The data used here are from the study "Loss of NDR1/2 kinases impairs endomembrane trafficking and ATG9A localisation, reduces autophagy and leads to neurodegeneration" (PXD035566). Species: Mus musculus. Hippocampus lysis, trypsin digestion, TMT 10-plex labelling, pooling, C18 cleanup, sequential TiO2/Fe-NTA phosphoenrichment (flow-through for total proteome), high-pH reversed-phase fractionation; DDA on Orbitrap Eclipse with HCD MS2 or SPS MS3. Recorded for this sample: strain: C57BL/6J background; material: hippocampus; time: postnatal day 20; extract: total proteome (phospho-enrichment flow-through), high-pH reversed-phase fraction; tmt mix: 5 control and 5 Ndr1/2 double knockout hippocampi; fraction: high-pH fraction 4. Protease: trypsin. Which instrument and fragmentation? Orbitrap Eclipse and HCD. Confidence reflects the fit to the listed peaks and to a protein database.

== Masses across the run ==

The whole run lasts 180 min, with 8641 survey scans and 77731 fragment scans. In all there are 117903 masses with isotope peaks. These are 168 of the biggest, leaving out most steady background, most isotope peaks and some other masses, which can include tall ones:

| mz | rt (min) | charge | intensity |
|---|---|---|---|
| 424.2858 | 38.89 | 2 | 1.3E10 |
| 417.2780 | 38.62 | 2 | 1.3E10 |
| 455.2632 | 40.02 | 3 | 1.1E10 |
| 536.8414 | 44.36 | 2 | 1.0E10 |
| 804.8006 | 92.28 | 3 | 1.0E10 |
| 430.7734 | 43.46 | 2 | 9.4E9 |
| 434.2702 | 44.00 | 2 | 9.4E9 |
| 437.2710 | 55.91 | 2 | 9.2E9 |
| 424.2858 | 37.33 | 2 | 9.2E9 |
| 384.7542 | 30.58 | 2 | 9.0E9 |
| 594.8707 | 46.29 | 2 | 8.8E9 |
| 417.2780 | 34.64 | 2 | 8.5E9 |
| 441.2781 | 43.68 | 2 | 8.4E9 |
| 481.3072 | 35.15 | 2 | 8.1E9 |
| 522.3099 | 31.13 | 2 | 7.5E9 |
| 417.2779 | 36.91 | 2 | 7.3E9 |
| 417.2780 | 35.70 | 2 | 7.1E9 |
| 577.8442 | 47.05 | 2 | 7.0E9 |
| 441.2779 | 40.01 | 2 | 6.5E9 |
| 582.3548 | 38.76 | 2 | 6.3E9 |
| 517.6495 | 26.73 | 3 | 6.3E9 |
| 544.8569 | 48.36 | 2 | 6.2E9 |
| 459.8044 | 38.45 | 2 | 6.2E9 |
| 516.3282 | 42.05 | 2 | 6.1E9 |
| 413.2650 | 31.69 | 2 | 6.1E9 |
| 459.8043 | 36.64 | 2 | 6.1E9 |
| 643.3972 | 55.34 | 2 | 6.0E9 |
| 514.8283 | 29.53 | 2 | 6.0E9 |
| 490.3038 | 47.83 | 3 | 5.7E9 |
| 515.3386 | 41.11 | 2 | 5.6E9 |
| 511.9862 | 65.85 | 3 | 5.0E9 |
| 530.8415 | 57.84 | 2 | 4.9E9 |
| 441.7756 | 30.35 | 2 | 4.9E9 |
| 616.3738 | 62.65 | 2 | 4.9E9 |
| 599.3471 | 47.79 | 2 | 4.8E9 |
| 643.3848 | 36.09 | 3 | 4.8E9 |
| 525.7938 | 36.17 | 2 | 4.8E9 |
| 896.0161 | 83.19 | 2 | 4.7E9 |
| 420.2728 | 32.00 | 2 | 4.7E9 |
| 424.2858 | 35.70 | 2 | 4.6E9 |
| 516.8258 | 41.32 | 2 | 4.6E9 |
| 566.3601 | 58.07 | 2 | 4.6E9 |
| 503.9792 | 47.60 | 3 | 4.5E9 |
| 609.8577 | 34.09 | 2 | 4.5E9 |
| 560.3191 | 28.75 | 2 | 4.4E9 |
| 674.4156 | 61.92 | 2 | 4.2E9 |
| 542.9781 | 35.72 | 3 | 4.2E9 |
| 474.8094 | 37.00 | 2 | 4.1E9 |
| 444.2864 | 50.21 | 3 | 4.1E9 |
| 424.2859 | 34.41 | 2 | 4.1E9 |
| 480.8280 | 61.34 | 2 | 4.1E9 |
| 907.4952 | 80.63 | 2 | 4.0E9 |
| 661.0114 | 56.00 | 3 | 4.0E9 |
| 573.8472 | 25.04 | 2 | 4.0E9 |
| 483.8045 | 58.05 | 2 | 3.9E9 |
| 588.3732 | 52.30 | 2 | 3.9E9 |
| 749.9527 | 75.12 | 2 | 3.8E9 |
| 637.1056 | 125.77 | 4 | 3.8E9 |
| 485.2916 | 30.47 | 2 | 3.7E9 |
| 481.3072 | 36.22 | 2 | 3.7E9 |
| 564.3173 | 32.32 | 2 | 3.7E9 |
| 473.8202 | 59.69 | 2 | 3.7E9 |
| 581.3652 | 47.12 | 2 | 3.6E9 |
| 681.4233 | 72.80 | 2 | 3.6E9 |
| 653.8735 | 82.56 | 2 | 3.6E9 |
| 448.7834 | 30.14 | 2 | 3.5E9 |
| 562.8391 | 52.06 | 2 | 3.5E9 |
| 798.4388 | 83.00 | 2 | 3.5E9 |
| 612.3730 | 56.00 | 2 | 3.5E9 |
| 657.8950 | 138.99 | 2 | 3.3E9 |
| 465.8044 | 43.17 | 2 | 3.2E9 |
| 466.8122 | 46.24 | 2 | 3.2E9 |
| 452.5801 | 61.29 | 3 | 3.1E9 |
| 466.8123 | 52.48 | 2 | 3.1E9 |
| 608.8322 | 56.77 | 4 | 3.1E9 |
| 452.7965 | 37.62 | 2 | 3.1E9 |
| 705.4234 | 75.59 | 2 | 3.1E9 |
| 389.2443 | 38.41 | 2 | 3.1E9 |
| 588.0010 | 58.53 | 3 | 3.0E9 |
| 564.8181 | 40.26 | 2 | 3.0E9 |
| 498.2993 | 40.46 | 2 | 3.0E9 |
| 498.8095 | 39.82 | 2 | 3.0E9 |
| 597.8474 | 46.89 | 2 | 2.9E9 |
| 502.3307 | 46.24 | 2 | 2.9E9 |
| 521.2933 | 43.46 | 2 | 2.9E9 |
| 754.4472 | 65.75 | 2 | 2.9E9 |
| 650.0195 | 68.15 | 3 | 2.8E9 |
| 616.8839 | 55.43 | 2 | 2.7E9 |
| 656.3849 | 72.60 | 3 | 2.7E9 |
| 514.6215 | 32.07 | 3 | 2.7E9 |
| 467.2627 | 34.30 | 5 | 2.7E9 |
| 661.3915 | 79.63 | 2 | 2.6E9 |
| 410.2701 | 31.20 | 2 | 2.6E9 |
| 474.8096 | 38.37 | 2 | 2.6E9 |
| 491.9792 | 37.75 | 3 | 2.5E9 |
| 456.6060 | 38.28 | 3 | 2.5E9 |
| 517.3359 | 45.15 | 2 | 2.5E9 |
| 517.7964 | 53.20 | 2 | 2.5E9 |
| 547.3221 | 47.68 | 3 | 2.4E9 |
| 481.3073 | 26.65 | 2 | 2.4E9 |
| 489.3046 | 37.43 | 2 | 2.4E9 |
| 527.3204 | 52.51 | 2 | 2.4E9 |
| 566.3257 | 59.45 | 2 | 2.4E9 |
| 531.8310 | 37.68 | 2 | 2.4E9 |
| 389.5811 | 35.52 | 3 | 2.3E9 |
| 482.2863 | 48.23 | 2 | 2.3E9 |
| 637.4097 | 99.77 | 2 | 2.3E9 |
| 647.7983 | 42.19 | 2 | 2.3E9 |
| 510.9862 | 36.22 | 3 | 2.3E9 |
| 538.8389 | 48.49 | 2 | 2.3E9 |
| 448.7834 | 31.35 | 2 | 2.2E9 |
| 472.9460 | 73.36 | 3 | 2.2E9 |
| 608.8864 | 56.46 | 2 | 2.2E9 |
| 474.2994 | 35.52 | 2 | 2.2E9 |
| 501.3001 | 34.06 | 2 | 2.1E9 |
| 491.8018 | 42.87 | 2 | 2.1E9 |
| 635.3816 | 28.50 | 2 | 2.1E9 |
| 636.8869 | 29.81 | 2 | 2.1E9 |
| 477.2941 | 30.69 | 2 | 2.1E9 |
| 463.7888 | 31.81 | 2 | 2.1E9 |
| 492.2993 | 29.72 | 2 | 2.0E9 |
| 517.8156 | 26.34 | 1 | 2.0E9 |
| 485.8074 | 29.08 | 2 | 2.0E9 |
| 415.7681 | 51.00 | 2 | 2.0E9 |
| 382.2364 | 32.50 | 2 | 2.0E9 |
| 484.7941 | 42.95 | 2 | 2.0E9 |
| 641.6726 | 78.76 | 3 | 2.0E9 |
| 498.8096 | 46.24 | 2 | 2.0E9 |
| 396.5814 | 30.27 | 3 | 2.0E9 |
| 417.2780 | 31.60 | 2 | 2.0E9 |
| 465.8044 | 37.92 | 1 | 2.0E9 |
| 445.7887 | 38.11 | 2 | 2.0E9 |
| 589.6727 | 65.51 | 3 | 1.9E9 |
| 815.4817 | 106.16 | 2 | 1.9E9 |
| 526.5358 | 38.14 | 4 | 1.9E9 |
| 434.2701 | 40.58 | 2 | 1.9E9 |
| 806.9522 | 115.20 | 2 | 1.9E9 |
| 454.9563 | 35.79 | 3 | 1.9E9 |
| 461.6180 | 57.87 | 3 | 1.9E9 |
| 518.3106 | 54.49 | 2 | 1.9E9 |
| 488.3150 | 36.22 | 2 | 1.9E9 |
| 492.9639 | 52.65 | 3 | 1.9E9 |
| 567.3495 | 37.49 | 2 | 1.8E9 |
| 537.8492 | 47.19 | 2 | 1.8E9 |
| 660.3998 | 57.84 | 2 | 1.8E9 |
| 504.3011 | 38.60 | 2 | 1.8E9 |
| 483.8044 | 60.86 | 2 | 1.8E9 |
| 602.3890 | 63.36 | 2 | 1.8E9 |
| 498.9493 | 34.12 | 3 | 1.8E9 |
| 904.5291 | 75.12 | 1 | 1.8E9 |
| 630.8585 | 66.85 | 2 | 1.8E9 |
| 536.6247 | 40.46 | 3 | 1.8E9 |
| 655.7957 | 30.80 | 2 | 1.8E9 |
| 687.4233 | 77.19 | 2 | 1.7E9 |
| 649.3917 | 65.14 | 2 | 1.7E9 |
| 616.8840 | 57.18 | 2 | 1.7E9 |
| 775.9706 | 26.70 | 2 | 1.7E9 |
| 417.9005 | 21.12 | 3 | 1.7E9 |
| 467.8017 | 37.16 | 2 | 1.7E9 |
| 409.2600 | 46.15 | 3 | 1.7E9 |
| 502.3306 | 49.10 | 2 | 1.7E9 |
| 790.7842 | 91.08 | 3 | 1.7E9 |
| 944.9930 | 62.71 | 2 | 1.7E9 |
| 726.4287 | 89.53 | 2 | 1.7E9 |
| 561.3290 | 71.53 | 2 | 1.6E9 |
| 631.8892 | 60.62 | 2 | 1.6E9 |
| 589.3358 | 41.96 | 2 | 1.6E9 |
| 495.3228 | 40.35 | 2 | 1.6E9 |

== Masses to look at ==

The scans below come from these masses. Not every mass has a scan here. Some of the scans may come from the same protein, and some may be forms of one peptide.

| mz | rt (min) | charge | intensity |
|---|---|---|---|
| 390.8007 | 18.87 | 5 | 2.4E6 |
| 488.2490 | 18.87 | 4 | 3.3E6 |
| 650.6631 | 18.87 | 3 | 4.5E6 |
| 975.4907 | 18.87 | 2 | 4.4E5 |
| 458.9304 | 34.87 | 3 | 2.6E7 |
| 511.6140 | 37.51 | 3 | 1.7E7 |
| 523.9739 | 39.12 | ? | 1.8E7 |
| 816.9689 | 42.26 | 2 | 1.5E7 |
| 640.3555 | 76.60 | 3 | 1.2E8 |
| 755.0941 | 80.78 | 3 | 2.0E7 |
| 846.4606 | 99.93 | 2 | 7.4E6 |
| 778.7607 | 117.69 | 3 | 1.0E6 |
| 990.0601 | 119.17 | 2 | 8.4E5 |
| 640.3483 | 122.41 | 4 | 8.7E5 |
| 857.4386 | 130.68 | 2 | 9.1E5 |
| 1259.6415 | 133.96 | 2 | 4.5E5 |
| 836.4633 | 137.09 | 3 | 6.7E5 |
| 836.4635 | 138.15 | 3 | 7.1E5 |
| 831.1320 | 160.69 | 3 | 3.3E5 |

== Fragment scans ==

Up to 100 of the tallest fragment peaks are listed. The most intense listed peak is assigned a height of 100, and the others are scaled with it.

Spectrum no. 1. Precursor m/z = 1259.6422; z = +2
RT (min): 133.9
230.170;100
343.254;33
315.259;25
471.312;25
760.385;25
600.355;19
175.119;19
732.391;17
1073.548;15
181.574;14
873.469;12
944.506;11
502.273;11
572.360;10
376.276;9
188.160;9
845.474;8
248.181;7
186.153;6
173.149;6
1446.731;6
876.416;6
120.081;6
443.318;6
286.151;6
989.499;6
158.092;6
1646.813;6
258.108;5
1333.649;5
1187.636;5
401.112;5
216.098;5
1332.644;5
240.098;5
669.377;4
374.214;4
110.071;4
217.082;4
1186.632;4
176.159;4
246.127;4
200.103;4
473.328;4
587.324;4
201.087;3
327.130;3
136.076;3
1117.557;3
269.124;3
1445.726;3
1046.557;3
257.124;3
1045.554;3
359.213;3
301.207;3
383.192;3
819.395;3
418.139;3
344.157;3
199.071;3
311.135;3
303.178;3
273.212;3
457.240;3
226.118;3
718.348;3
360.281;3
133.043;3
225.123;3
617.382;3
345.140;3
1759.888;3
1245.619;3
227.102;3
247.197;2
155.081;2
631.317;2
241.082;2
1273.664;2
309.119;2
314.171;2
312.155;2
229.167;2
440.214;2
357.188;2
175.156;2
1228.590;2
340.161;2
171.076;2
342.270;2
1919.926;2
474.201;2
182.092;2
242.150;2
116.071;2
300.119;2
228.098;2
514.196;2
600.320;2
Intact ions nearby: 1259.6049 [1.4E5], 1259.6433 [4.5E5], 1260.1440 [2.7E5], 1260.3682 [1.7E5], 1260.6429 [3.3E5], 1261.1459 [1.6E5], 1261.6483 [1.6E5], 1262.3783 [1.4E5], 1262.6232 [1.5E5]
Candidate peptides:
1. (tmt)-LQEC(cam)IAELSQQLGTSEQAQR: firm, 99%
Source protein: Myosin phosphatase Rho-interacting protein (Mprip, Q5SWZ5)
Marked peaks:
* 175.119 = y1
* 303.178 = y2
* 374.214 = y3
* 502.273 = y4
* 631.317 = y5
* 718.348 = y6
* 819.395 = y7
* 876.416 = y8
* 989.499 = y9
* 1117.557 = y10
* 1245.619 = y11
* 1332.644 = y12
* 1445.726 = y13
* 343.254 = b1
* 471.312 = b2
* 600.355 = b3
* 760.385 = b4
* 873.469 = b5
* 944.506 = b6
* 1073.548 = b7
* 1186.632 = b8
* 1273.664 = b9
* 158.092 = y1-NH3
* 286.151 = y2-NH3
* 357.188 = y3-NH3
* 1228.590 = y11-NH3
* 315.259 = a1
* 443.318 = a2
* 572.360 = a3
* 732.391 = a4
* 845.474 = a5
* 1045.554 = a7
* 199.071 = internal SE-H2O
* 200.103 = internal QA
* 201.087 = internal AE
* 216.098 = internal SQ
* 217.082 = internal SE
* 240.098 = internal QE-H2O
* 242.150 = internal QL
* 257.124 = internal QQ
* 258.108 = internal QE
* 314.171 = internal IAE
* 327.130 = internal SEQ-H2O
* 344.157 = internal SQQ
* 345.140 = internal SEQ
* 418.139 = internal QEC(cam)
* 457.240 = internal LSQQ
* 474.201 = internal EC(cam)IA
* 133.043 = imm C(cam)
* 230.170 = whole tag
* 1046.557 = a7 isotope
* 1187.636 = b8 isotope
* 1333.649 = y12 isotope

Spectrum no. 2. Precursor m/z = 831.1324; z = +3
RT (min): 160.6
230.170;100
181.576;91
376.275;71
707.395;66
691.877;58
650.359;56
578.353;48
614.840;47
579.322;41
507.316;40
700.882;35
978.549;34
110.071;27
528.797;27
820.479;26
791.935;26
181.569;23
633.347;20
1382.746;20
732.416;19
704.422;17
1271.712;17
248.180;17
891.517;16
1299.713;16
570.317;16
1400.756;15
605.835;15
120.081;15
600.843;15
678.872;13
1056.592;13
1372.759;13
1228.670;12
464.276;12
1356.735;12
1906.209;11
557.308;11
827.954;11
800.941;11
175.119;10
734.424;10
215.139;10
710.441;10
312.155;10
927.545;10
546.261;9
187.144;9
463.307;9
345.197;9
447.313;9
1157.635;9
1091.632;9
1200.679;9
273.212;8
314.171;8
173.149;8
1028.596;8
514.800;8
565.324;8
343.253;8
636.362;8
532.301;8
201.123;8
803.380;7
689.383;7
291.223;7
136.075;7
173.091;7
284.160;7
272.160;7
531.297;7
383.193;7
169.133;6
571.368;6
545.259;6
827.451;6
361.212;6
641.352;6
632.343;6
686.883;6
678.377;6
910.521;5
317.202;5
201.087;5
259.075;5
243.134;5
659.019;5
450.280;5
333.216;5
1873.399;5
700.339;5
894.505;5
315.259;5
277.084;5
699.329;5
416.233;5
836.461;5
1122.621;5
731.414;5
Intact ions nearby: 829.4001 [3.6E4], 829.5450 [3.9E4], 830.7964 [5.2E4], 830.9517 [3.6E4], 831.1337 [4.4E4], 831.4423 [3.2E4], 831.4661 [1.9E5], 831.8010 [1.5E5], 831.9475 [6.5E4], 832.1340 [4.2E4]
Candidate peptides:
1. (tmt)-DRLLAEETAATISAIEAMK(tmt): firm, 99%
Source protein: Myosin phosphatase Rho-interacting protein (Mprip, Q5SWZ5)
Marked peaks:
* 376.275 = y1
* 507.316 = y2
* 578.353 = y3
* 707.395 = y4
* 820.479 = y5
* 891.517 = y6
* 978.549 = y7
* 1091.632 = y8
* 345.197 = b1
* 927.545 = b6
* 464.276 = b6^2
* 1056.592 = b7
* 528.797 = b7^2
* 1157.635 = b8
* 579.322 = b8^2
* 1228.670 = b9
* 614.840 = b9^2
* 1299.713 = b10
* 650.359 = b10^2
* 1400.756 = b11
* 700.882 = b11^2
* 800.941 = b13^2
* 836.461 = b14^2
* 689.383 = y4-H2O
* 710.441 = b4-NH3
* 910.521 = b6-NH3
* 570.317 = b8-H2O^2
* 605.835 = b9-H2O^2
* 641.352 = b10-H2O^2
* 1382.746 = b11-H2O
* 691.877 = b11-H2O^2
* 791.935 = b13-H2O^2
* 827.451 = b14-H2O^2
* 317.202 = a1
* 1028.596 = a7
* 1200.679 = a9
* 1271.712 = a10
* 1372.759 = a11
* 173.091 = internal TA
* 187.144 = internal TI-CO
* 201.087 = internal AE
* 201.123 = internal IS
* 215.139 = internal TI
* 243.134 = internal IE
* 272.160 = internal ISA
* 314.171 = internal LAE
* 230.170 = whole tag
* 827.954 = b14-H2O^2 isotope

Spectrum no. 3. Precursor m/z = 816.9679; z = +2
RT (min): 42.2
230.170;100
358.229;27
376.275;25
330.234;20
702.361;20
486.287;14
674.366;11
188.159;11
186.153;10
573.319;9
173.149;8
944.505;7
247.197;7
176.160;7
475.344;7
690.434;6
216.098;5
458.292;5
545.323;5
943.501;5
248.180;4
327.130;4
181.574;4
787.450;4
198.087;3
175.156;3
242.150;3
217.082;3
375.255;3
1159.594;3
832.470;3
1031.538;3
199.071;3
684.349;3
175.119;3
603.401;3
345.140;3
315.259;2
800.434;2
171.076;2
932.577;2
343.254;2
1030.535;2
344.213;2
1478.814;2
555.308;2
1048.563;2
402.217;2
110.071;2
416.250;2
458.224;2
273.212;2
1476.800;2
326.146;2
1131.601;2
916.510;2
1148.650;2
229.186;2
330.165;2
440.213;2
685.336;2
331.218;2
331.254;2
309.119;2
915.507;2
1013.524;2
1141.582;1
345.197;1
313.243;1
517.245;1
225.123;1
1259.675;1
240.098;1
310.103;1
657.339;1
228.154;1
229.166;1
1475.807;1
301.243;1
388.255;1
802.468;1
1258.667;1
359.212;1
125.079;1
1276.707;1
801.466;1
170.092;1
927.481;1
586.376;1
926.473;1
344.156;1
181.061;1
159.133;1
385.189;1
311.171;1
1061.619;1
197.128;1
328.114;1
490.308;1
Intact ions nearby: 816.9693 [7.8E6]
Candidate peptides:
1. (tmt)-QQSELQSQVK(tmt): firm, 99%
Source protein: LIM zinc-binding domain-containing Nebulette (Nebl, Q9DC07)
Marked peaks:
* 376.275 = y1
* 475.344 = y2
* 603.401 = y3
* 690.434 = y4
* 358.229 = b1
* 486.287 = b2
* 573.319 = b3
* 702.361 = b4
* 943.501 = b6
* 1030.535 = b7
* 586.376 = y3-NH3
* 801.466 = y5-NH3
* 555.308 = b3-H2O
* 684.349 = b4-H2O
* 685.336 = b4-NH3
* 926.473 = b6-NH3
* 330.234 = a1
* 458.292 = a2
* 545.323 = a3
* 674.366 = a4
* 915.507 = a6
* 326.146 = internal QSQ-H2O
* 327.130 = internal QSE-H2O
* 330.165 = internal SEL
* 344.156 = internal QSQ
* 345.140 = internal QSE
* 458.224 = internal QSEL
* 230.170 = whole tag
* 802.468 = y5-NH3 isotope
* 916.510 = a6 isotope
* 927.481 = b6-NH3 isotope

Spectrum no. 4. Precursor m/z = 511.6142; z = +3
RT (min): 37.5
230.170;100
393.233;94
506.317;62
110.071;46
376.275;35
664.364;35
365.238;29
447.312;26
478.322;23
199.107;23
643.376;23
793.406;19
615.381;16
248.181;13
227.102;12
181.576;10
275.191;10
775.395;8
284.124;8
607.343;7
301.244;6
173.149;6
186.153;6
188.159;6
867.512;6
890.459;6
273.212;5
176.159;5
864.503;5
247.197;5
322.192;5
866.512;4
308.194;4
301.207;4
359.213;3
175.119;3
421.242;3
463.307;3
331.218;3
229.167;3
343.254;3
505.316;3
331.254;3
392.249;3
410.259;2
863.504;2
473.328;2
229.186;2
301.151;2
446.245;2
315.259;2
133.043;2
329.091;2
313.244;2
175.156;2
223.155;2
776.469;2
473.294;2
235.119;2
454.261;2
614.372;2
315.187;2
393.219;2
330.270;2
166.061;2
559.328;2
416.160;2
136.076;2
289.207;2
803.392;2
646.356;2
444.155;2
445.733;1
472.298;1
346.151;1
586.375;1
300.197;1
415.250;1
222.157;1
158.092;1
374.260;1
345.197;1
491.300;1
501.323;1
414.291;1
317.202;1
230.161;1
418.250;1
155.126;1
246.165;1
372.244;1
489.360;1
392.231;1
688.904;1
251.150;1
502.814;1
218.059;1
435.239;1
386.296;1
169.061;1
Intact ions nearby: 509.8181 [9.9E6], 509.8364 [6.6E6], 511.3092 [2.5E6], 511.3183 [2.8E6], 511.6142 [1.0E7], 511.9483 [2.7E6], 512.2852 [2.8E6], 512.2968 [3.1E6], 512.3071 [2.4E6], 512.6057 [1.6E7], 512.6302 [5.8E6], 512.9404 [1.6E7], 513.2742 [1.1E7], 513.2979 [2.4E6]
Candidate peptides:
1. (tmt)-YIHPEGC(cam)AK(tmt): firm, 99%
Source protein: Myosin phosphatase Rho-interacting protein (Mprip, Q5SWZ5)
Marked peaks:
* 376.275 = y1
* 447.312 = y2
* 607.343 = y3
* 664.364 = y4
* 793.406 = y5
* 890.459 = y6
* 445.733 = y6^2
* 393.233 = b1
* 506.317 = b2
* 643.376 = b3
* 322.192 = b3^2
* 435.239 = b5^2
* 646.356 = y4-H2O
* 775.395 = y5-H2O
* 365.238 = a1
* 478.322 = a2
* 615.381 = a3
* 199.107 = internal PE-CO
* 218.059 = internal GC(cam)
* 223.155 = internal IH-CO
* 227.102 = internal PE
* 235.119 = internal HP
* 251.150 = internal IH
* 284.124 = internal PEG
* 444.155 = internal PEGC(cam)
* 110.071 = imm H
* 133.043 = imm C(cam)
* 136.076 = imm Y
* 230.170 = whole tag

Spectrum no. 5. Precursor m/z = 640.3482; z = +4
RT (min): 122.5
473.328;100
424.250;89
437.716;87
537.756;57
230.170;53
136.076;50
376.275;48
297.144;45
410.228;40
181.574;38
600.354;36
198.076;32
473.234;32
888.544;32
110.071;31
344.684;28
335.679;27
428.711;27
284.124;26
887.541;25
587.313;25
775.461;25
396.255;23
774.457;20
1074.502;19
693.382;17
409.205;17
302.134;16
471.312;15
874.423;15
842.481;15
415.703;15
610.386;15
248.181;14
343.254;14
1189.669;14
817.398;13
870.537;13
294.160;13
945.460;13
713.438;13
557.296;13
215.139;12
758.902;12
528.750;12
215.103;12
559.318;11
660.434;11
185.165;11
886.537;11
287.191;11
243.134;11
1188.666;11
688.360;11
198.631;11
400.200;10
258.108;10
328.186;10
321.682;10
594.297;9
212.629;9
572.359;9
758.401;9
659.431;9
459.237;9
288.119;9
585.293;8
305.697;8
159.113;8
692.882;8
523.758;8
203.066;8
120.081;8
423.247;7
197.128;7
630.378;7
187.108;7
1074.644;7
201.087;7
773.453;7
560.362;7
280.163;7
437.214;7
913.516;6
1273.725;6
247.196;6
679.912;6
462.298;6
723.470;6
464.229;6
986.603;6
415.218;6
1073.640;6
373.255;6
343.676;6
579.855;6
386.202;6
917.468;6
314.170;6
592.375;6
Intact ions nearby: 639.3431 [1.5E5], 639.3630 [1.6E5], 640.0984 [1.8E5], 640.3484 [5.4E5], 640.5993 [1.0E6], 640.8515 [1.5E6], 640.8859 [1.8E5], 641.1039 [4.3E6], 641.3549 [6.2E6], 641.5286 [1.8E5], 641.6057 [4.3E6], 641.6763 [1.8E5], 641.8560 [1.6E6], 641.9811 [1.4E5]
Candidate peptides:
1. (tmt)-IQELEAQMGVMREELGHK(tmt) via the M+2 peak: good, 90%
Source protein: Myosin phosphatase Rho-interacting protein (Mprip, Q5SWZ5)
Marked peaks:
* 376.275 = y1
* 410.228 = y8^3
* 692.882 = y10^2
* 758.401 = y11^2
* 343.254 = b1
* 471.312 = b2
* 600.354 = b3
* 713.438 = b4
* 842.481 = b5
* 913.516 = b6
* 572.359 = a3
* 110.071 = imm H
* 230.170 = whole tag
* 693.382 = y10^2 isotope
* 758.902 = y11^2 isotope

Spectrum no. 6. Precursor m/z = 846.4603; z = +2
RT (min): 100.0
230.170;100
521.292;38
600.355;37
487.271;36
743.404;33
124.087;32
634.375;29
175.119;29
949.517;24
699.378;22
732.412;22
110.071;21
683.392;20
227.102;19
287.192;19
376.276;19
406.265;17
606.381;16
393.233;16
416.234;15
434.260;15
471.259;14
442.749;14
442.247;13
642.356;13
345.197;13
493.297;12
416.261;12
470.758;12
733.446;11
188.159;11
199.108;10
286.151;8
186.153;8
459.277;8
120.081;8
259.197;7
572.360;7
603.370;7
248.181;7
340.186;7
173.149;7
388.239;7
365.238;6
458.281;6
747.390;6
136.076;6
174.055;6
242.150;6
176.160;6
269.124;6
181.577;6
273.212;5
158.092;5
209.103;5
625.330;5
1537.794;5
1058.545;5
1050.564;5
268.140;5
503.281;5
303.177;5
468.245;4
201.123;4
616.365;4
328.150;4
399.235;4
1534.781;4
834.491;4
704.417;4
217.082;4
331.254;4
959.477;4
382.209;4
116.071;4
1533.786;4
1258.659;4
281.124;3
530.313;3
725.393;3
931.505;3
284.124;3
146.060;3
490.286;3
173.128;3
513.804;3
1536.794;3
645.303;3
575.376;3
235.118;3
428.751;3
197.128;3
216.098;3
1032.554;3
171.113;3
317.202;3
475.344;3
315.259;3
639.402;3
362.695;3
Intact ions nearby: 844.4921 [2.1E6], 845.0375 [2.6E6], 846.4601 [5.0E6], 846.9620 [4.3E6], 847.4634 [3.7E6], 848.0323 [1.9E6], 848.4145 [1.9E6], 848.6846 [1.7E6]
Candidate peptides:
1. (tmt)-GFSIVTDTPELQR: firm, 99%
Source protein: LIM zinc-binding domain-containing Nebulette (Nebl, Q9DC07)
Marked peaks:
* 175.119 = y1
* 303.177 = y2
* 416.261 = y3
* 642.356 = y5
* 743.404 = y6
* 959.477 = y8
* 1058.545 = y9
* 1258.659 = y11
* 287.192 = b1
* 434.260 = b2
* 521.292 = b3
* 634.375 = b4
* 733.446 = b5
* 834.491 = b6
* 949.517 = b7
* 1050.564 = b8
* 158.092 = y1-NH3
* 286.151 = y2-NH3
* 399.235 = y3-NH3
* 625.330 = y5-NH3
* 725.393 = y6-H2O
* 503.281 = b3-H2O
* 616.365 = b4-H2O
* 931.505 = b7-H2O
* 1032.554 = b8-H2O
* 259.197 = a1
* 406.265 = a2
* 493.297 = a3
* 606.381 = a4
* 328.150 = internal TPE
* 340.186 = internal PEL
* 468.245 = internal PELQ
* 120.081 = imm F
* 230.170 = whole tag

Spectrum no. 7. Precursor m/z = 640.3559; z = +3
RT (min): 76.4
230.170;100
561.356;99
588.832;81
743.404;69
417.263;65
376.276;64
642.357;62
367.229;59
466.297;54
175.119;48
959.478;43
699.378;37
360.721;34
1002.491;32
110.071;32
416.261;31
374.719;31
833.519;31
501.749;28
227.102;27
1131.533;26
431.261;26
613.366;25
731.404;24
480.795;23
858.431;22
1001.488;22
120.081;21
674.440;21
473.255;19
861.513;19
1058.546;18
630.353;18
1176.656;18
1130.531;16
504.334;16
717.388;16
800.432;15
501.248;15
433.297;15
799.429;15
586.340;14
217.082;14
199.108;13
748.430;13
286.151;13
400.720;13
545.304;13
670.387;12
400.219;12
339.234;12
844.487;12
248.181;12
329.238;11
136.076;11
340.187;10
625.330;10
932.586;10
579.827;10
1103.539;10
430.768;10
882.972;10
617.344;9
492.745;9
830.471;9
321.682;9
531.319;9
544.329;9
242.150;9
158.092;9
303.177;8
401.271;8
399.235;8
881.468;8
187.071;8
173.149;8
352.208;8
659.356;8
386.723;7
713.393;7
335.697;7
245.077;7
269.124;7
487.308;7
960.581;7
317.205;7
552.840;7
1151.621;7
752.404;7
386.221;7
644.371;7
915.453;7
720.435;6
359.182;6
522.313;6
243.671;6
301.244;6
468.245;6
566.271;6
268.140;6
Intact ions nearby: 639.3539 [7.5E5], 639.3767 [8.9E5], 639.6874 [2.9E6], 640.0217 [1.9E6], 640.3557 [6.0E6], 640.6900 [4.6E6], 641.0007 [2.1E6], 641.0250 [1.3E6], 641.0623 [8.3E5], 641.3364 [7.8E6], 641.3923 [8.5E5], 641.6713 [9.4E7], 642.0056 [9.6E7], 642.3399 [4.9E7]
Against scan 6, the neutral mass is about 227.14 Da heavier. Shared peaks include scan 6's y1, y2, y3, y5, y6, y8 and y9. Moved by the same mass: that scan's b3 to 748.430 (b5 here), b4 to 861.513 (b6 here), b5 to 960.581 (b7 here), b7 to 1176.656 (b9 here).
Candidate peptides:
1. (tmt)-GR(me)GFSIVTDTPELQR: good, 85%
Source protein: LIM zinc-binding domain-containing Nebulette (Nebl, Q9DC07)
Marked peaks:
* 175.119 = y1
* 303.177 = y2
* 416.261 = y3
* 545.304 = y4
* 642.357 = y5
* 321.682 = y5^2
* 743.404 = y6
* 858.431 = y7
* 959.478 = y8
* 1058.546 = y9
* 748.430 = b5
* 374.719 = b5^2
* 861.513 = b6
* 431.261 = b6^2
* 960.581 = b7
* 480.795 = b7^2
* 531.319 = b8^2
* 1176.656 = b9
* 588.832 = b9^2
* 752.404 = b12^2
* 158.092 = y1-NH3
* 286.151 = y2-NH3
* 399.235 = y3-NH3
* 625.330 = y5-NH3
* 644.371 = b4-NH3
* 731.404 = b5-NH3
* 844.487 = b6-NH3
* 522.313 = b8-H2O^2
* 579.827 = b9-H2O^2
* 630.353 = b10-H2O^2
* 800.432 = b13-NH3^2
* 720.435 = a5
* 833.519 = a6
* 932.586 = a7
* 340.187 = internal PEL
* 468.245 = internal PELQ
* 120.081 = imm F
* 230.170 = whole tag

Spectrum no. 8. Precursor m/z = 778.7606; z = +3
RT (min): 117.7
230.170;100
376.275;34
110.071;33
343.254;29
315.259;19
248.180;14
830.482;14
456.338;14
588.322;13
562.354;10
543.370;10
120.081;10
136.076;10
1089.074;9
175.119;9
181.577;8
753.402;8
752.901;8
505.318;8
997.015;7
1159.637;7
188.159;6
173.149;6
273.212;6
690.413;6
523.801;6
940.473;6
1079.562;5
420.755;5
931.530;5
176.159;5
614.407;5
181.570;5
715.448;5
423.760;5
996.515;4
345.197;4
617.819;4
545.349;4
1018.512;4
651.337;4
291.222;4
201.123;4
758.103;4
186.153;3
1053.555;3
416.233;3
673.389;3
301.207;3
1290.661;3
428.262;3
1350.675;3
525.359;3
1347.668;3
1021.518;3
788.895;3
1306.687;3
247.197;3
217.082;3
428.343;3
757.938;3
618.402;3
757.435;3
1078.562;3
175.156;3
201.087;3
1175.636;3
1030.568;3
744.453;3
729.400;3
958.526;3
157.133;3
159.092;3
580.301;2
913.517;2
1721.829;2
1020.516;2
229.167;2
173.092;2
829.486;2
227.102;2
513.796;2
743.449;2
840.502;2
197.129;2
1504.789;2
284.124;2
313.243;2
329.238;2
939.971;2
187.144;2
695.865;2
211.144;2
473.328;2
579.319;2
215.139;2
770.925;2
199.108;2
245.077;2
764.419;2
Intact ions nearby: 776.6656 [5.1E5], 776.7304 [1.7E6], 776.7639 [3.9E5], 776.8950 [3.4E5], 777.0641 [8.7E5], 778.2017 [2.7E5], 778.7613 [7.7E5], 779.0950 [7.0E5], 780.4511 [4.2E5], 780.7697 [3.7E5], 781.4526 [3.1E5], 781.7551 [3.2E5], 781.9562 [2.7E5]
Candidate peptides:
1. (tmt)-LLSATDTLDEAERQWK(tmt): firm, 99%
Source protein: Acetylcholinesterase (Ache, P21836)
Marked peaks:
* 376.275 = y1
* 562.354 = y2
* 690.413 = y3
* 423.760 = y4^2
* 523.801 = y6^2
* 1175.636 = y7
* 588.322 = y7^2
* 1290.661 = y8
* 1504.789 = y10
* 752.901 = y10^2
* 939.971 = y14^2
* 996.515 = y15^2
* 343.254 = b1
* 456.338 = b2
* 543.370 = b3
* 614.407 = b4
* 715.448 = b5
* 830.482 = b6
* 931.530 = b7
* 1159.637 = b9
* 673.389 = y3-NH3
* 829.486 = y4-NH3
* 958.526 = y5-NH3
* 579.319 = y7-H2O^2
* 525.359 = b3-H2O
* 913.517 = b7-H2O
* 315.259 = a1
* 428.343 = a2
* 159.092 = imm W
* 230.170 = whole tag
* 753.402 = y10^2 isotope
* 997.015 = y15^2 isotope

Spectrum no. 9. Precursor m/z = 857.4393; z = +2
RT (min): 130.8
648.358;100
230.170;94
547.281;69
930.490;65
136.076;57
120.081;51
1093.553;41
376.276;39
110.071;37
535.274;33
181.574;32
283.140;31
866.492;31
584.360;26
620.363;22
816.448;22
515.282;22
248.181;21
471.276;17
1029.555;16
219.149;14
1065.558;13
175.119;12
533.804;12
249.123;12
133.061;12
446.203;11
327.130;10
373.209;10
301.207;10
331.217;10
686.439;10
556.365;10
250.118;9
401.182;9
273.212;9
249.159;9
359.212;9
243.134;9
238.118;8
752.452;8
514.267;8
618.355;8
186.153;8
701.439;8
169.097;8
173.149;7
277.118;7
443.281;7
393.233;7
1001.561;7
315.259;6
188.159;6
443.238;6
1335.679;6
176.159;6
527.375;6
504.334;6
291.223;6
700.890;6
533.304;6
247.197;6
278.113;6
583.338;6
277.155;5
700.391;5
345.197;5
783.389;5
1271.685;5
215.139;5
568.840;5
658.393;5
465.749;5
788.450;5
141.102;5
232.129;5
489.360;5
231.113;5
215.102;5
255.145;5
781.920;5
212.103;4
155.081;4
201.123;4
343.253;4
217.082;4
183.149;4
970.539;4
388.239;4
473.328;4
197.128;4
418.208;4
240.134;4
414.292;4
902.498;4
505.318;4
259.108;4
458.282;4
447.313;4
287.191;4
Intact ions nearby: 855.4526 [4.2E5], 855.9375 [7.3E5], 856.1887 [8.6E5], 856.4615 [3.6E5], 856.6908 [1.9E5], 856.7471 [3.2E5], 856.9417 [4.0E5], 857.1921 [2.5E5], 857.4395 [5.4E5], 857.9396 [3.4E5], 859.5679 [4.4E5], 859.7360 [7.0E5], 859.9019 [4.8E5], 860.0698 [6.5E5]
Candidate peptides:
1. (tmt)-TGM(ox)LPANYIEFVN: firm, 99%
Source protein: LIM zinc-binding domain-containing Nebulette (Nebl, Q9DC07)
Marked peaks:
* 133.061 = y1
* 232.129 = y2
* 331.217 = b1
* 388.239 = b2
* 535.274 = b3
* 648.358 = b4
* 816.448 = b6
* 930.490 = b7
* 1093.553 = b8
* 1335.679 = b10
* 215.102 = y2-NH3
* 471.276 = b3-CH4SO
* 584.360 = b4-CH4SO
* 752.452 = b6-CH4SO
* 866.492 = b7-CH4SO
* 1029.555 = b8-CH4SO
* 1271.685 = b10-CH4SO
* 620.363 = a4
* 788.450 = a6
* 902.498 = a7
* 1065.558 = a8
* 283.140 = internal PAN
* 446.203 = internal PANY
* 120.081 = imm F
* 136.076 = imm Y
* 230.170 = whole tag

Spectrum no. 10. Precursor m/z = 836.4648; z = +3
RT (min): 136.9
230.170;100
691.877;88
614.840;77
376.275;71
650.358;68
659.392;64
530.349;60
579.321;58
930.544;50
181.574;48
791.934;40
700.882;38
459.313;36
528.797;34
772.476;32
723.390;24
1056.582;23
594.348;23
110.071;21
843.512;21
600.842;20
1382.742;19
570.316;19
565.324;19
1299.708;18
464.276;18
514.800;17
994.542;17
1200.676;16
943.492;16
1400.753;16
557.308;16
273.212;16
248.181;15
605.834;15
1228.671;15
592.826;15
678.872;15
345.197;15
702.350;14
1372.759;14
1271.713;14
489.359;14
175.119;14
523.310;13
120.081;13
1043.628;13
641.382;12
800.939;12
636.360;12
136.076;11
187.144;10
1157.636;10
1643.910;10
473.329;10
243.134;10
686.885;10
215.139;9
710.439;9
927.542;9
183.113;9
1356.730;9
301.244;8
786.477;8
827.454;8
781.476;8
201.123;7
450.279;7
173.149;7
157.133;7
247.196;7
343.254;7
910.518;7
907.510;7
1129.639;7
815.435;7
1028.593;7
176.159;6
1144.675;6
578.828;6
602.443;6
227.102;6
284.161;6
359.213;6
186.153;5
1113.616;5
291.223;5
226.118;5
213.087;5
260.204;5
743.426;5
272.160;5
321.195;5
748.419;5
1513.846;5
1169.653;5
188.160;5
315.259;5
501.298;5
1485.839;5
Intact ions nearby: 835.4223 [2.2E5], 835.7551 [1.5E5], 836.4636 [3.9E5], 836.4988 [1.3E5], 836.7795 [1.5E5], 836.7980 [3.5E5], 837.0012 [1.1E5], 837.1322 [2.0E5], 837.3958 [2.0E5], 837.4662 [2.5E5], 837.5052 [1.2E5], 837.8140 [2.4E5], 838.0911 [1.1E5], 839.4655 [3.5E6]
Relative to scan 2, this peptide measures about 16.00 Da heavier. Shared peaks include scan 2's b9, b9^2, b10, b10^2, b11, b11^2, b13^2 and y1. Shifted by that mass: that scan's y2 to 523.310, y3 to 594.348, y4 to 723.390, y6 to 907.510, y7 to 994.542.
Candidate peptides:
1. (tmt)-DRLLAEETAATISAIEAM(ox)K(tmt): firm, 99%
Source protein: Myosin phosphatase Rho-interacting protein (Mprip, Q5SWZ5)
Marked peaks:
* 376.275 = y1
* 523.310 = y2
* 594.348 = y3
* 723.390 = y4
* 907.510 = y6
* 994.542 = y7
* 345.197 = b1
* 501.298 = b2
* 927.542 = b6
* 464.276 = b6^2
* 1056.582 = b7
* 528.797 = b7^2
* 1157.636 = b8
* 579.321 = b8^2
* 1228.671 = b9
* 614.840 = b9^2
* 1299.708 = b10
* 650.358 = b10^2
* 1400.753 = b11
* 700.882 = b11^2
* 1513.846 = b12
* 800.939 = b13^2
* 459.313 = y2-CH4SO
* 530.349 = y3-CH4SO
* 659.392 = y4-CH4SO
* 772.476 = y5-CH4SO
* 843.512 = y6-CH4SO
* 930.544 = y7-CH4SO
* 1043.628 = y8-CH4SO
* 1144.675 = y9-CH4SO
* 710.439 = b4-NH3
* 781.476 = b5-NH3
* 910.518 = b6-NH3
* 570.316 = b8-H2O^2
* 605.834 = b9-H2O^2
* 1382.742 = b11-H2O
* 691.877 = b11-H2O^2
* 748.419 = b12-H2O^2
* 791.934 = b13-H2O^2
* 827.454 = b14-H2O^2
* 1028.593 = a7
* 1129.639 = a8
* 1200.676 = a9
* 1271.713 = a10
* 1372.759 = a11
* 1485.839 = a12
* 183.113 = internal IS-H2O
* 187.144 = internal TI-CO
* 201.123 = internal IS
* 215.139 = internal TI
* 243.134 = internal IE
* 272.160 = internal ISA
* 230.170 = whole tag

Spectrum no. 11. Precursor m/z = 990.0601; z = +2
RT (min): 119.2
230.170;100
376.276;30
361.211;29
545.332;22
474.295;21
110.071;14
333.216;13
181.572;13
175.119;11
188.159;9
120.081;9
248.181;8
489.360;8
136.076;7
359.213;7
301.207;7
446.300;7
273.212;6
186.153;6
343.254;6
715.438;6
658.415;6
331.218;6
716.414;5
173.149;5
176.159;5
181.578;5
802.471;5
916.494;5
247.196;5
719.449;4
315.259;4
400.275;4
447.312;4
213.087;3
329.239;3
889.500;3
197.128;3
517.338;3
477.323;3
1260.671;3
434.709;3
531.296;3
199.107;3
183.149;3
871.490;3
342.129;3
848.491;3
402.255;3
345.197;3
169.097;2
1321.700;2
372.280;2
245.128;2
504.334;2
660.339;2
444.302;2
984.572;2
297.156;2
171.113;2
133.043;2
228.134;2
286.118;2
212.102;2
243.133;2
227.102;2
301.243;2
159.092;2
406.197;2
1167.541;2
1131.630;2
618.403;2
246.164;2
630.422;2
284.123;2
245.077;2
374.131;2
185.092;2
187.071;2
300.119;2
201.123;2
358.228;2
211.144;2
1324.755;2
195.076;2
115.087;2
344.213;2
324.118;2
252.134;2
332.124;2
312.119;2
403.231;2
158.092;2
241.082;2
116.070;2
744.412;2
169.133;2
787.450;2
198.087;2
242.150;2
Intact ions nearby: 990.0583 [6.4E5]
Candidate peptides:
1. (tmt)-MIALGSSLEETEIK(tmt): firm, 99%
Source protein: Myosin phosphatase Rho-interacting protein (Mprip, Q5SWZ5)
Marked peaks:
* 376.276 = y1
* 489.360 = y2
* 618.403 = y3
* 719.449 = y4
* 848.491 = y5
* 1321.700 = y10
* 361.211 = b1
* 474.295 = b2
* 545.332 = b3
* 658.415 = b4
* 715.438 = b5
* 802.471 = b6
* 889.500 = b7
* 1131.630 = b9
* 1260.671 = b10
* 744.412 = y12-H2O^2
* 871.490 = b7-H2O
* 984.572 = b8-H2O
* 333.216 = a1
* 446.300 = a2
* 517.338 = a3
* 630.422 = a4
* 242.150 = internal ALG
* 230.170 = whole tag

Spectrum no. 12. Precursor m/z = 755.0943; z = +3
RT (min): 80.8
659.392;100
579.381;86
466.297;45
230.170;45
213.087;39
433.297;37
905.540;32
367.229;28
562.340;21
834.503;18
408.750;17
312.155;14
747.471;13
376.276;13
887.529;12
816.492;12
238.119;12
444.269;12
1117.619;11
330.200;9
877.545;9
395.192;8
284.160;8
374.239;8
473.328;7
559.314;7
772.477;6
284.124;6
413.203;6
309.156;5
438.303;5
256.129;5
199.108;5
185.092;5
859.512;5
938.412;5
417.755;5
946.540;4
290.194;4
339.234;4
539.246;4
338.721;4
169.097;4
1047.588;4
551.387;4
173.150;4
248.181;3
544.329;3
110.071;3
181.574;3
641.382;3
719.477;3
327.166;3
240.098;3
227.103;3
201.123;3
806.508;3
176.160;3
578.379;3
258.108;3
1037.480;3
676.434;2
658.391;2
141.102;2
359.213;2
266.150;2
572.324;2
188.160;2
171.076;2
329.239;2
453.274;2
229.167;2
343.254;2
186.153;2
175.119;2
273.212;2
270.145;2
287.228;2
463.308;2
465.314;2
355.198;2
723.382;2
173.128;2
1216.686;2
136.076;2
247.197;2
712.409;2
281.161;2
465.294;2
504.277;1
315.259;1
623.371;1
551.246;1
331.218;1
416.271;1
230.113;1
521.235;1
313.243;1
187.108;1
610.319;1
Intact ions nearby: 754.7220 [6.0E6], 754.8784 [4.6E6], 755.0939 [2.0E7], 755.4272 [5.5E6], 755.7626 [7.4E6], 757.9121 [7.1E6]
Candidate peptides:
1. (tmt)-HVLPASAPDVTSSLPEGK(tmt): firm, 99%
Source protein: Myosin phosphatase Rho-interacting protein (Mprip, Q5SWZ5)
Marked peaks:
* 376.276 = y1
* 433.297 = y2
* 562.340 = y3
* 659.392 = y4
* 330.200 = y4^2
* 772.477 = y5
* 859.512 = y6
* 946.540 = y7
* 1047.588 = y8
* 367.229 = b1
* 466.297 = b2
* 579.381 = b3
* 290.194 = b3^2
* 676.434 = b4
* 338.721 = b4^2
* 747.471 = b5
* 374.239 = b5^2
* 834.503 = b6
* 417.755 = b6^2
* 905.540 = b7
* 453.274 = b7^2
* 1117.619 = b9
* 559.314 = b9^2
* 1216.686 = b10
* 416.271 = y2-NH3
* 544.329 = y3-H2O
* 641.382 = y4-H2O
* 816.492 = b6-H2O
* 408.750 = b6-H2O^2
* 887.529 = b7-H2O
* 444.269 = b7-H2O^2
* 339.234 = a1
* 438.303 = a2
* 551.387 = a3
* 719.477 = a5
* 806.508 = a6
* 877.545 = a7
* 141.102 = internal PA-CO
* 169.097 = internal PA
* 173.128 = internal VT-CO
* 185.092 = internal PD-CO
* 199.108 = internal PE-CO
* 201.123 = internal VT
* 213.087 = internal PD
* 227.103 = internal PE
* 230.113 = internal ASA
* 238.119 = internal PAS-H2O
* 256.129 = internal PAS
* 284.124 = internal APD
* 312.155 = internal PDV
* 327.166 = internal PASA
* 413.203 = internal PDVT
* 539.246 = internal PASAPD
* 110.071 = imm H
* 230.170 = whole tag

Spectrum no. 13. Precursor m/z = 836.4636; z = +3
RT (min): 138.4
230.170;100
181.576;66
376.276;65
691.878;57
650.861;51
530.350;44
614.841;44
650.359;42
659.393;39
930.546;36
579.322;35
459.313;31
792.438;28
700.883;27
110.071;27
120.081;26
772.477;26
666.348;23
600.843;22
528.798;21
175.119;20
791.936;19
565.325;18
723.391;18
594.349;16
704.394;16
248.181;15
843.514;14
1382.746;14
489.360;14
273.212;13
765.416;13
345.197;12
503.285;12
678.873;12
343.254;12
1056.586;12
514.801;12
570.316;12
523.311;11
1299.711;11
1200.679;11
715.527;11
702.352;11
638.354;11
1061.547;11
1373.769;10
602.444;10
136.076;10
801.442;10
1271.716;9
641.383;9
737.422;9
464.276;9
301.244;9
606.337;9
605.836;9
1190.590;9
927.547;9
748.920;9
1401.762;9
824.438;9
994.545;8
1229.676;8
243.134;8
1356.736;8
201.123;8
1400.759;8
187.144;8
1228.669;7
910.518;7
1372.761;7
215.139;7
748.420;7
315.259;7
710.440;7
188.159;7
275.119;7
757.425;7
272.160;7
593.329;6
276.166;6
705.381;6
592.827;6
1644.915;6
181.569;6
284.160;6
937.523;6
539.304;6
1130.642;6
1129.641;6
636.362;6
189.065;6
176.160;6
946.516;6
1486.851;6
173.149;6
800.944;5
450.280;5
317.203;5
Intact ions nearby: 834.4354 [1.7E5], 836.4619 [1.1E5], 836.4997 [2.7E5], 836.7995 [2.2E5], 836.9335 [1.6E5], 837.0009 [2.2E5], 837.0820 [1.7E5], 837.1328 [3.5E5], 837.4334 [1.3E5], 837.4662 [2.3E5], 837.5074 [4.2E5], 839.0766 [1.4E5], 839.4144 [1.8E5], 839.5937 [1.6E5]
The same precursor as scan 10, but 2 min later. Recurring here: that scan's b11, b11^2, b13^2, y1, y2, y3, y4 and y7.
Candidate peptides:
1. (tmt)-DRLLAEETAATISAIEAM(ox)K(tmt): firm, 99%
Source protein: Myosin phosphatase Rho-interacting protein (Mprip, Q5SWZ5)
Marked peaks:
* 376.276 = y1
* 523.311 = y2
* 594.349 = y3
* 723.391 = y4
* 994.545 = y7
* 345.197 = b1
* 927.547 = b6
* 464.276 = b6^2
* 1056.586 = b7
* 528.798 = b7^2
* 579.322 = b8^2
* 1228.669 = b9
* 614.841 = b9^2
* 1299.711 = b10
* 650.359 = b10^2
* 1400.759 = b11
* 700.883 = b11^2
* 757.425 = b12^2
* 800.944 = b13^2
* 459.313 = y2-CH4SO
* 530.350 = y3-CH4SO
* 659.393 = y4-CH4SO
* 705.381 = y4-H2O
* 772.477 = y5-CH4SO
* 843.514 = y6-CH4SO
* 930.546 = y7-CH4SO
* 710.440 = b4-NH3
* 910.518 = b6-NH3
* 570.316 = b8-H2O^2
* 605.836 = b9-H2O^2
* 1382.746 = b11-H2O
* 691.878 = b11-H2O^2
* 748.420 = b12-H2O^2
* 791.936 = b13-H2O^2
* 317.203 = a1
* 1200.679 = a9
* 1271.716 = a10
* 1372.761 = a11
* 272.160 = internal ISA
* 230.170 = whole tag
* 606.337 = b9-H2O^2 isotope
* 650.861 = b10^2 isotope
* 748.920 = b12-H2O^2 isotope
* 792.438 = b13-H2O^2 isotope
* 801.442 = b13^2 isotope
* 1229.676 = b9 isotope
* 1373.769 = a11 isotope
* 1401.762 = b11 isotope

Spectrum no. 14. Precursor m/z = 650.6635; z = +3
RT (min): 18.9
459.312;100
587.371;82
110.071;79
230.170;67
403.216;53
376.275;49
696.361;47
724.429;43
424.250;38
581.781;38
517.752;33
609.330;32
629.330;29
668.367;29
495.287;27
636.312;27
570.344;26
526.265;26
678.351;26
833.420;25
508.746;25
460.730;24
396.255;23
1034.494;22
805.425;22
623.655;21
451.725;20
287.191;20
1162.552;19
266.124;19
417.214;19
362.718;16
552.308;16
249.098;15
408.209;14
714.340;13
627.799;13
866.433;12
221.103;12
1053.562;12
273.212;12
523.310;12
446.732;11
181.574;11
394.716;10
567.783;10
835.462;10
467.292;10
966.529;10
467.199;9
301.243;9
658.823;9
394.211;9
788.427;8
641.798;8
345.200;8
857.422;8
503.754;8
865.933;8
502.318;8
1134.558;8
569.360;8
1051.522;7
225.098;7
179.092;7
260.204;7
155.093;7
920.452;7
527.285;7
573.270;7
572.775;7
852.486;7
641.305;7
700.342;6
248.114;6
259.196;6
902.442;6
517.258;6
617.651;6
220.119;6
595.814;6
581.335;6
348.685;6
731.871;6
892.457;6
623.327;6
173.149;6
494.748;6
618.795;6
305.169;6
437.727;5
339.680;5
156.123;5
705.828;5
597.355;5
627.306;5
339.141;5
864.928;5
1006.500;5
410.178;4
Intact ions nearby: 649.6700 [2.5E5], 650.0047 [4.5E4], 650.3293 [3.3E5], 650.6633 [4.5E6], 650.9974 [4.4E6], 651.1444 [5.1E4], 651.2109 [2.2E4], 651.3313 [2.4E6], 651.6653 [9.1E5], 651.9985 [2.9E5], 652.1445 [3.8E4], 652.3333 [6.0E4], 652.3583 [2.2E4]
Candidate peptides:
1. (tmt)-GHAGGSHSNQHQM(ox)K(tmt): firm, 99%
Source protein: Dystrobrevin alpha (Dtna, Q9D2N4)
Marked peaks:
* 376.275 = y1
* 523.310 = y2
* 788.427 = y4
* 394.716 = y4^2
* 287.191 = b1
* 424.250 = b2
* 495.287 = b3
* 552.308 = b4
* 609.330 = b5
* 305.169 = b5^2
* 696.361 = b6
* 348.685 = b6^2
* 833.420 = b7
* 417.214 = b7^2
* 920.452 = b8
* 460.730 = b8^2
* 1034.494 = b9
* 517.752 = b9^2
* 1162.552 = b10
* 581.781 = b10^2
* 714.340 = b12^2
* 459.312 = y2-CH4SO
* 587.371 = y3-CH4SO
* 724.429 = y4-CH4SO
* 362.718 = y4-CH4SO^2
* 852.486 = y5-CH4SO
* 966.529 = y6-CH4SO
* 1053.562 = y7-CH4SO
* 678.351 = b6-H2O
* 339.680 = b6-H2O^2
* 408.209 = b7-H2O^2
* 902.442 = b8-H2O
* 451.725 = b8-H2O^2
* 508.746 = b9-H2O^2
* 572.775 = b10-H2O^2
* 573.270 = b10-NH3^2
* 641.305 = b11-H2O^2
* 641.798 = b11-NH3^2
* 705.828 = b12-NH3^2
* 259.196 = a1
* 396.255 = a2
* 467.292 = a3
* 581.335 = a5
* 668.367 = a6
* 805.425 = a7
* 892.457 = a8
* 1006.500 = a9
* 1134.558 = a10
* 629.330 = precursor-CH4SO^3
* 225.098 = internal SH
* 266.124 = internal QH
* 339.141 = internal HSN
* 467.199 = internal HSNQ
* 110.071 = imm H
* 230.170 = whole tag

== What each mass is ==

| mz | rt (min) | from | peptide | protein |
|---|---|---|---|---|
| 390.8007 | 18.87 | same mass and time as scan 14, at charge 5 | (tmt)-GHAGGSHSNQHQM(ox)K(tmt) | Dtna |
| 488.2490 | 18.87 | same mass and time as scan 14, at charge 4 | (tmt)-GHAGGSHSNQHQM(ox)K(tmt) | Dtna |
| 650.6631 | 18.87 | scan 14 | (tmt)-GHAGGSHSNQHQM(ox)K(tmt) | Dtna |
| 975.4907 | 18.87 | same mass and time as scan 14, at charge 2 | (tmt)-GHAGGSHSNQHQM(ox)K(tmt) | Dtna |
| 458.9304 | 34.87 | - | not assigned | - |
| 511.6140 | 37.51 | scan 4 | (tmt)-YIHPEGC(cam)AK(tmt) | Mprip |
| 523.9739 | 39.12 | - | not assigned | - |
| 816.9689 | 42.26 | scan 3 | (tmt)-QQSELQSQVK(tmt) | Nebl |
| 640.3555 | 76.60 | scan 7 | (tmt)-GR(me)GFSIVTDTPELQR | Nebl |
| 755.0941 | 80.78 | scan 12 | (tmt)-HVLPASAPDVTSSLPEGK(tmt) | Mprip |
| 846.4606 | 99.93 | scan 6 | (tmt)-GFSIVTDTPELQR | Nebl |
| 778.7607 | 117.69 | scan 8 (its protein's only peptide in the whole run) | (tmt)-LLSATDTLDEAERQWK(tmt) | Ache (rests on one peptide) |
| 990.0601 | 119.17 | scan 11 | (tmt)-MIALGSSLEETEIK(tmt) | Mprip |
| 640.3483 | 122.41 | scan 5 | (tmt)-IQELEAQMGVMREELGHK(tmt) via the M+2 peak | Mprip |
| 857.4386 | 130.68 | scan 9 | (tmt)-TGM(ox)LPANYIEFVN | Nebl |
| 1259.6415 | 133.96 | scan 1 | (tmt)-LQEC(cam)IAELSQQLGTSEQAQR | Mprip |
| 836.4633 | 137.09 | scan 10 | (tmt)-DRLLAEETAATISAIEAM(ox)K(tmt) | Mprip |
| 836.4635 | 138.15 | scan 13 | (tmt)-DRLLAEETAATISAIEAM(ox)K(tmt) | Mprip |
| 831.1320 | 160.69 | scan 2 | (tmt)-DRLLAEETAATISAIEAMK(tmt) | Mprip |

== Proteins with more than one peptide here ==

- Scans 1, 2, 4, 5, 10, 11, 12 and 13: 6 peptides of Myosin phosphatase Rho-interacting protein (Mprip, Q5SWZ5). These scans cover residues 444-461, 838-857, 1040-1053, 1172-1180, 1914-1931 and 1989-2007 of its 2269 residues.
- Scans 3, 6, 7 and 9: 4 peptides of LIM zinc-binding domain-containing Nebulette (Nebl, Q9DC07). These scans cover residues 76-85, 95-109 and 258-270 of its 270 residues.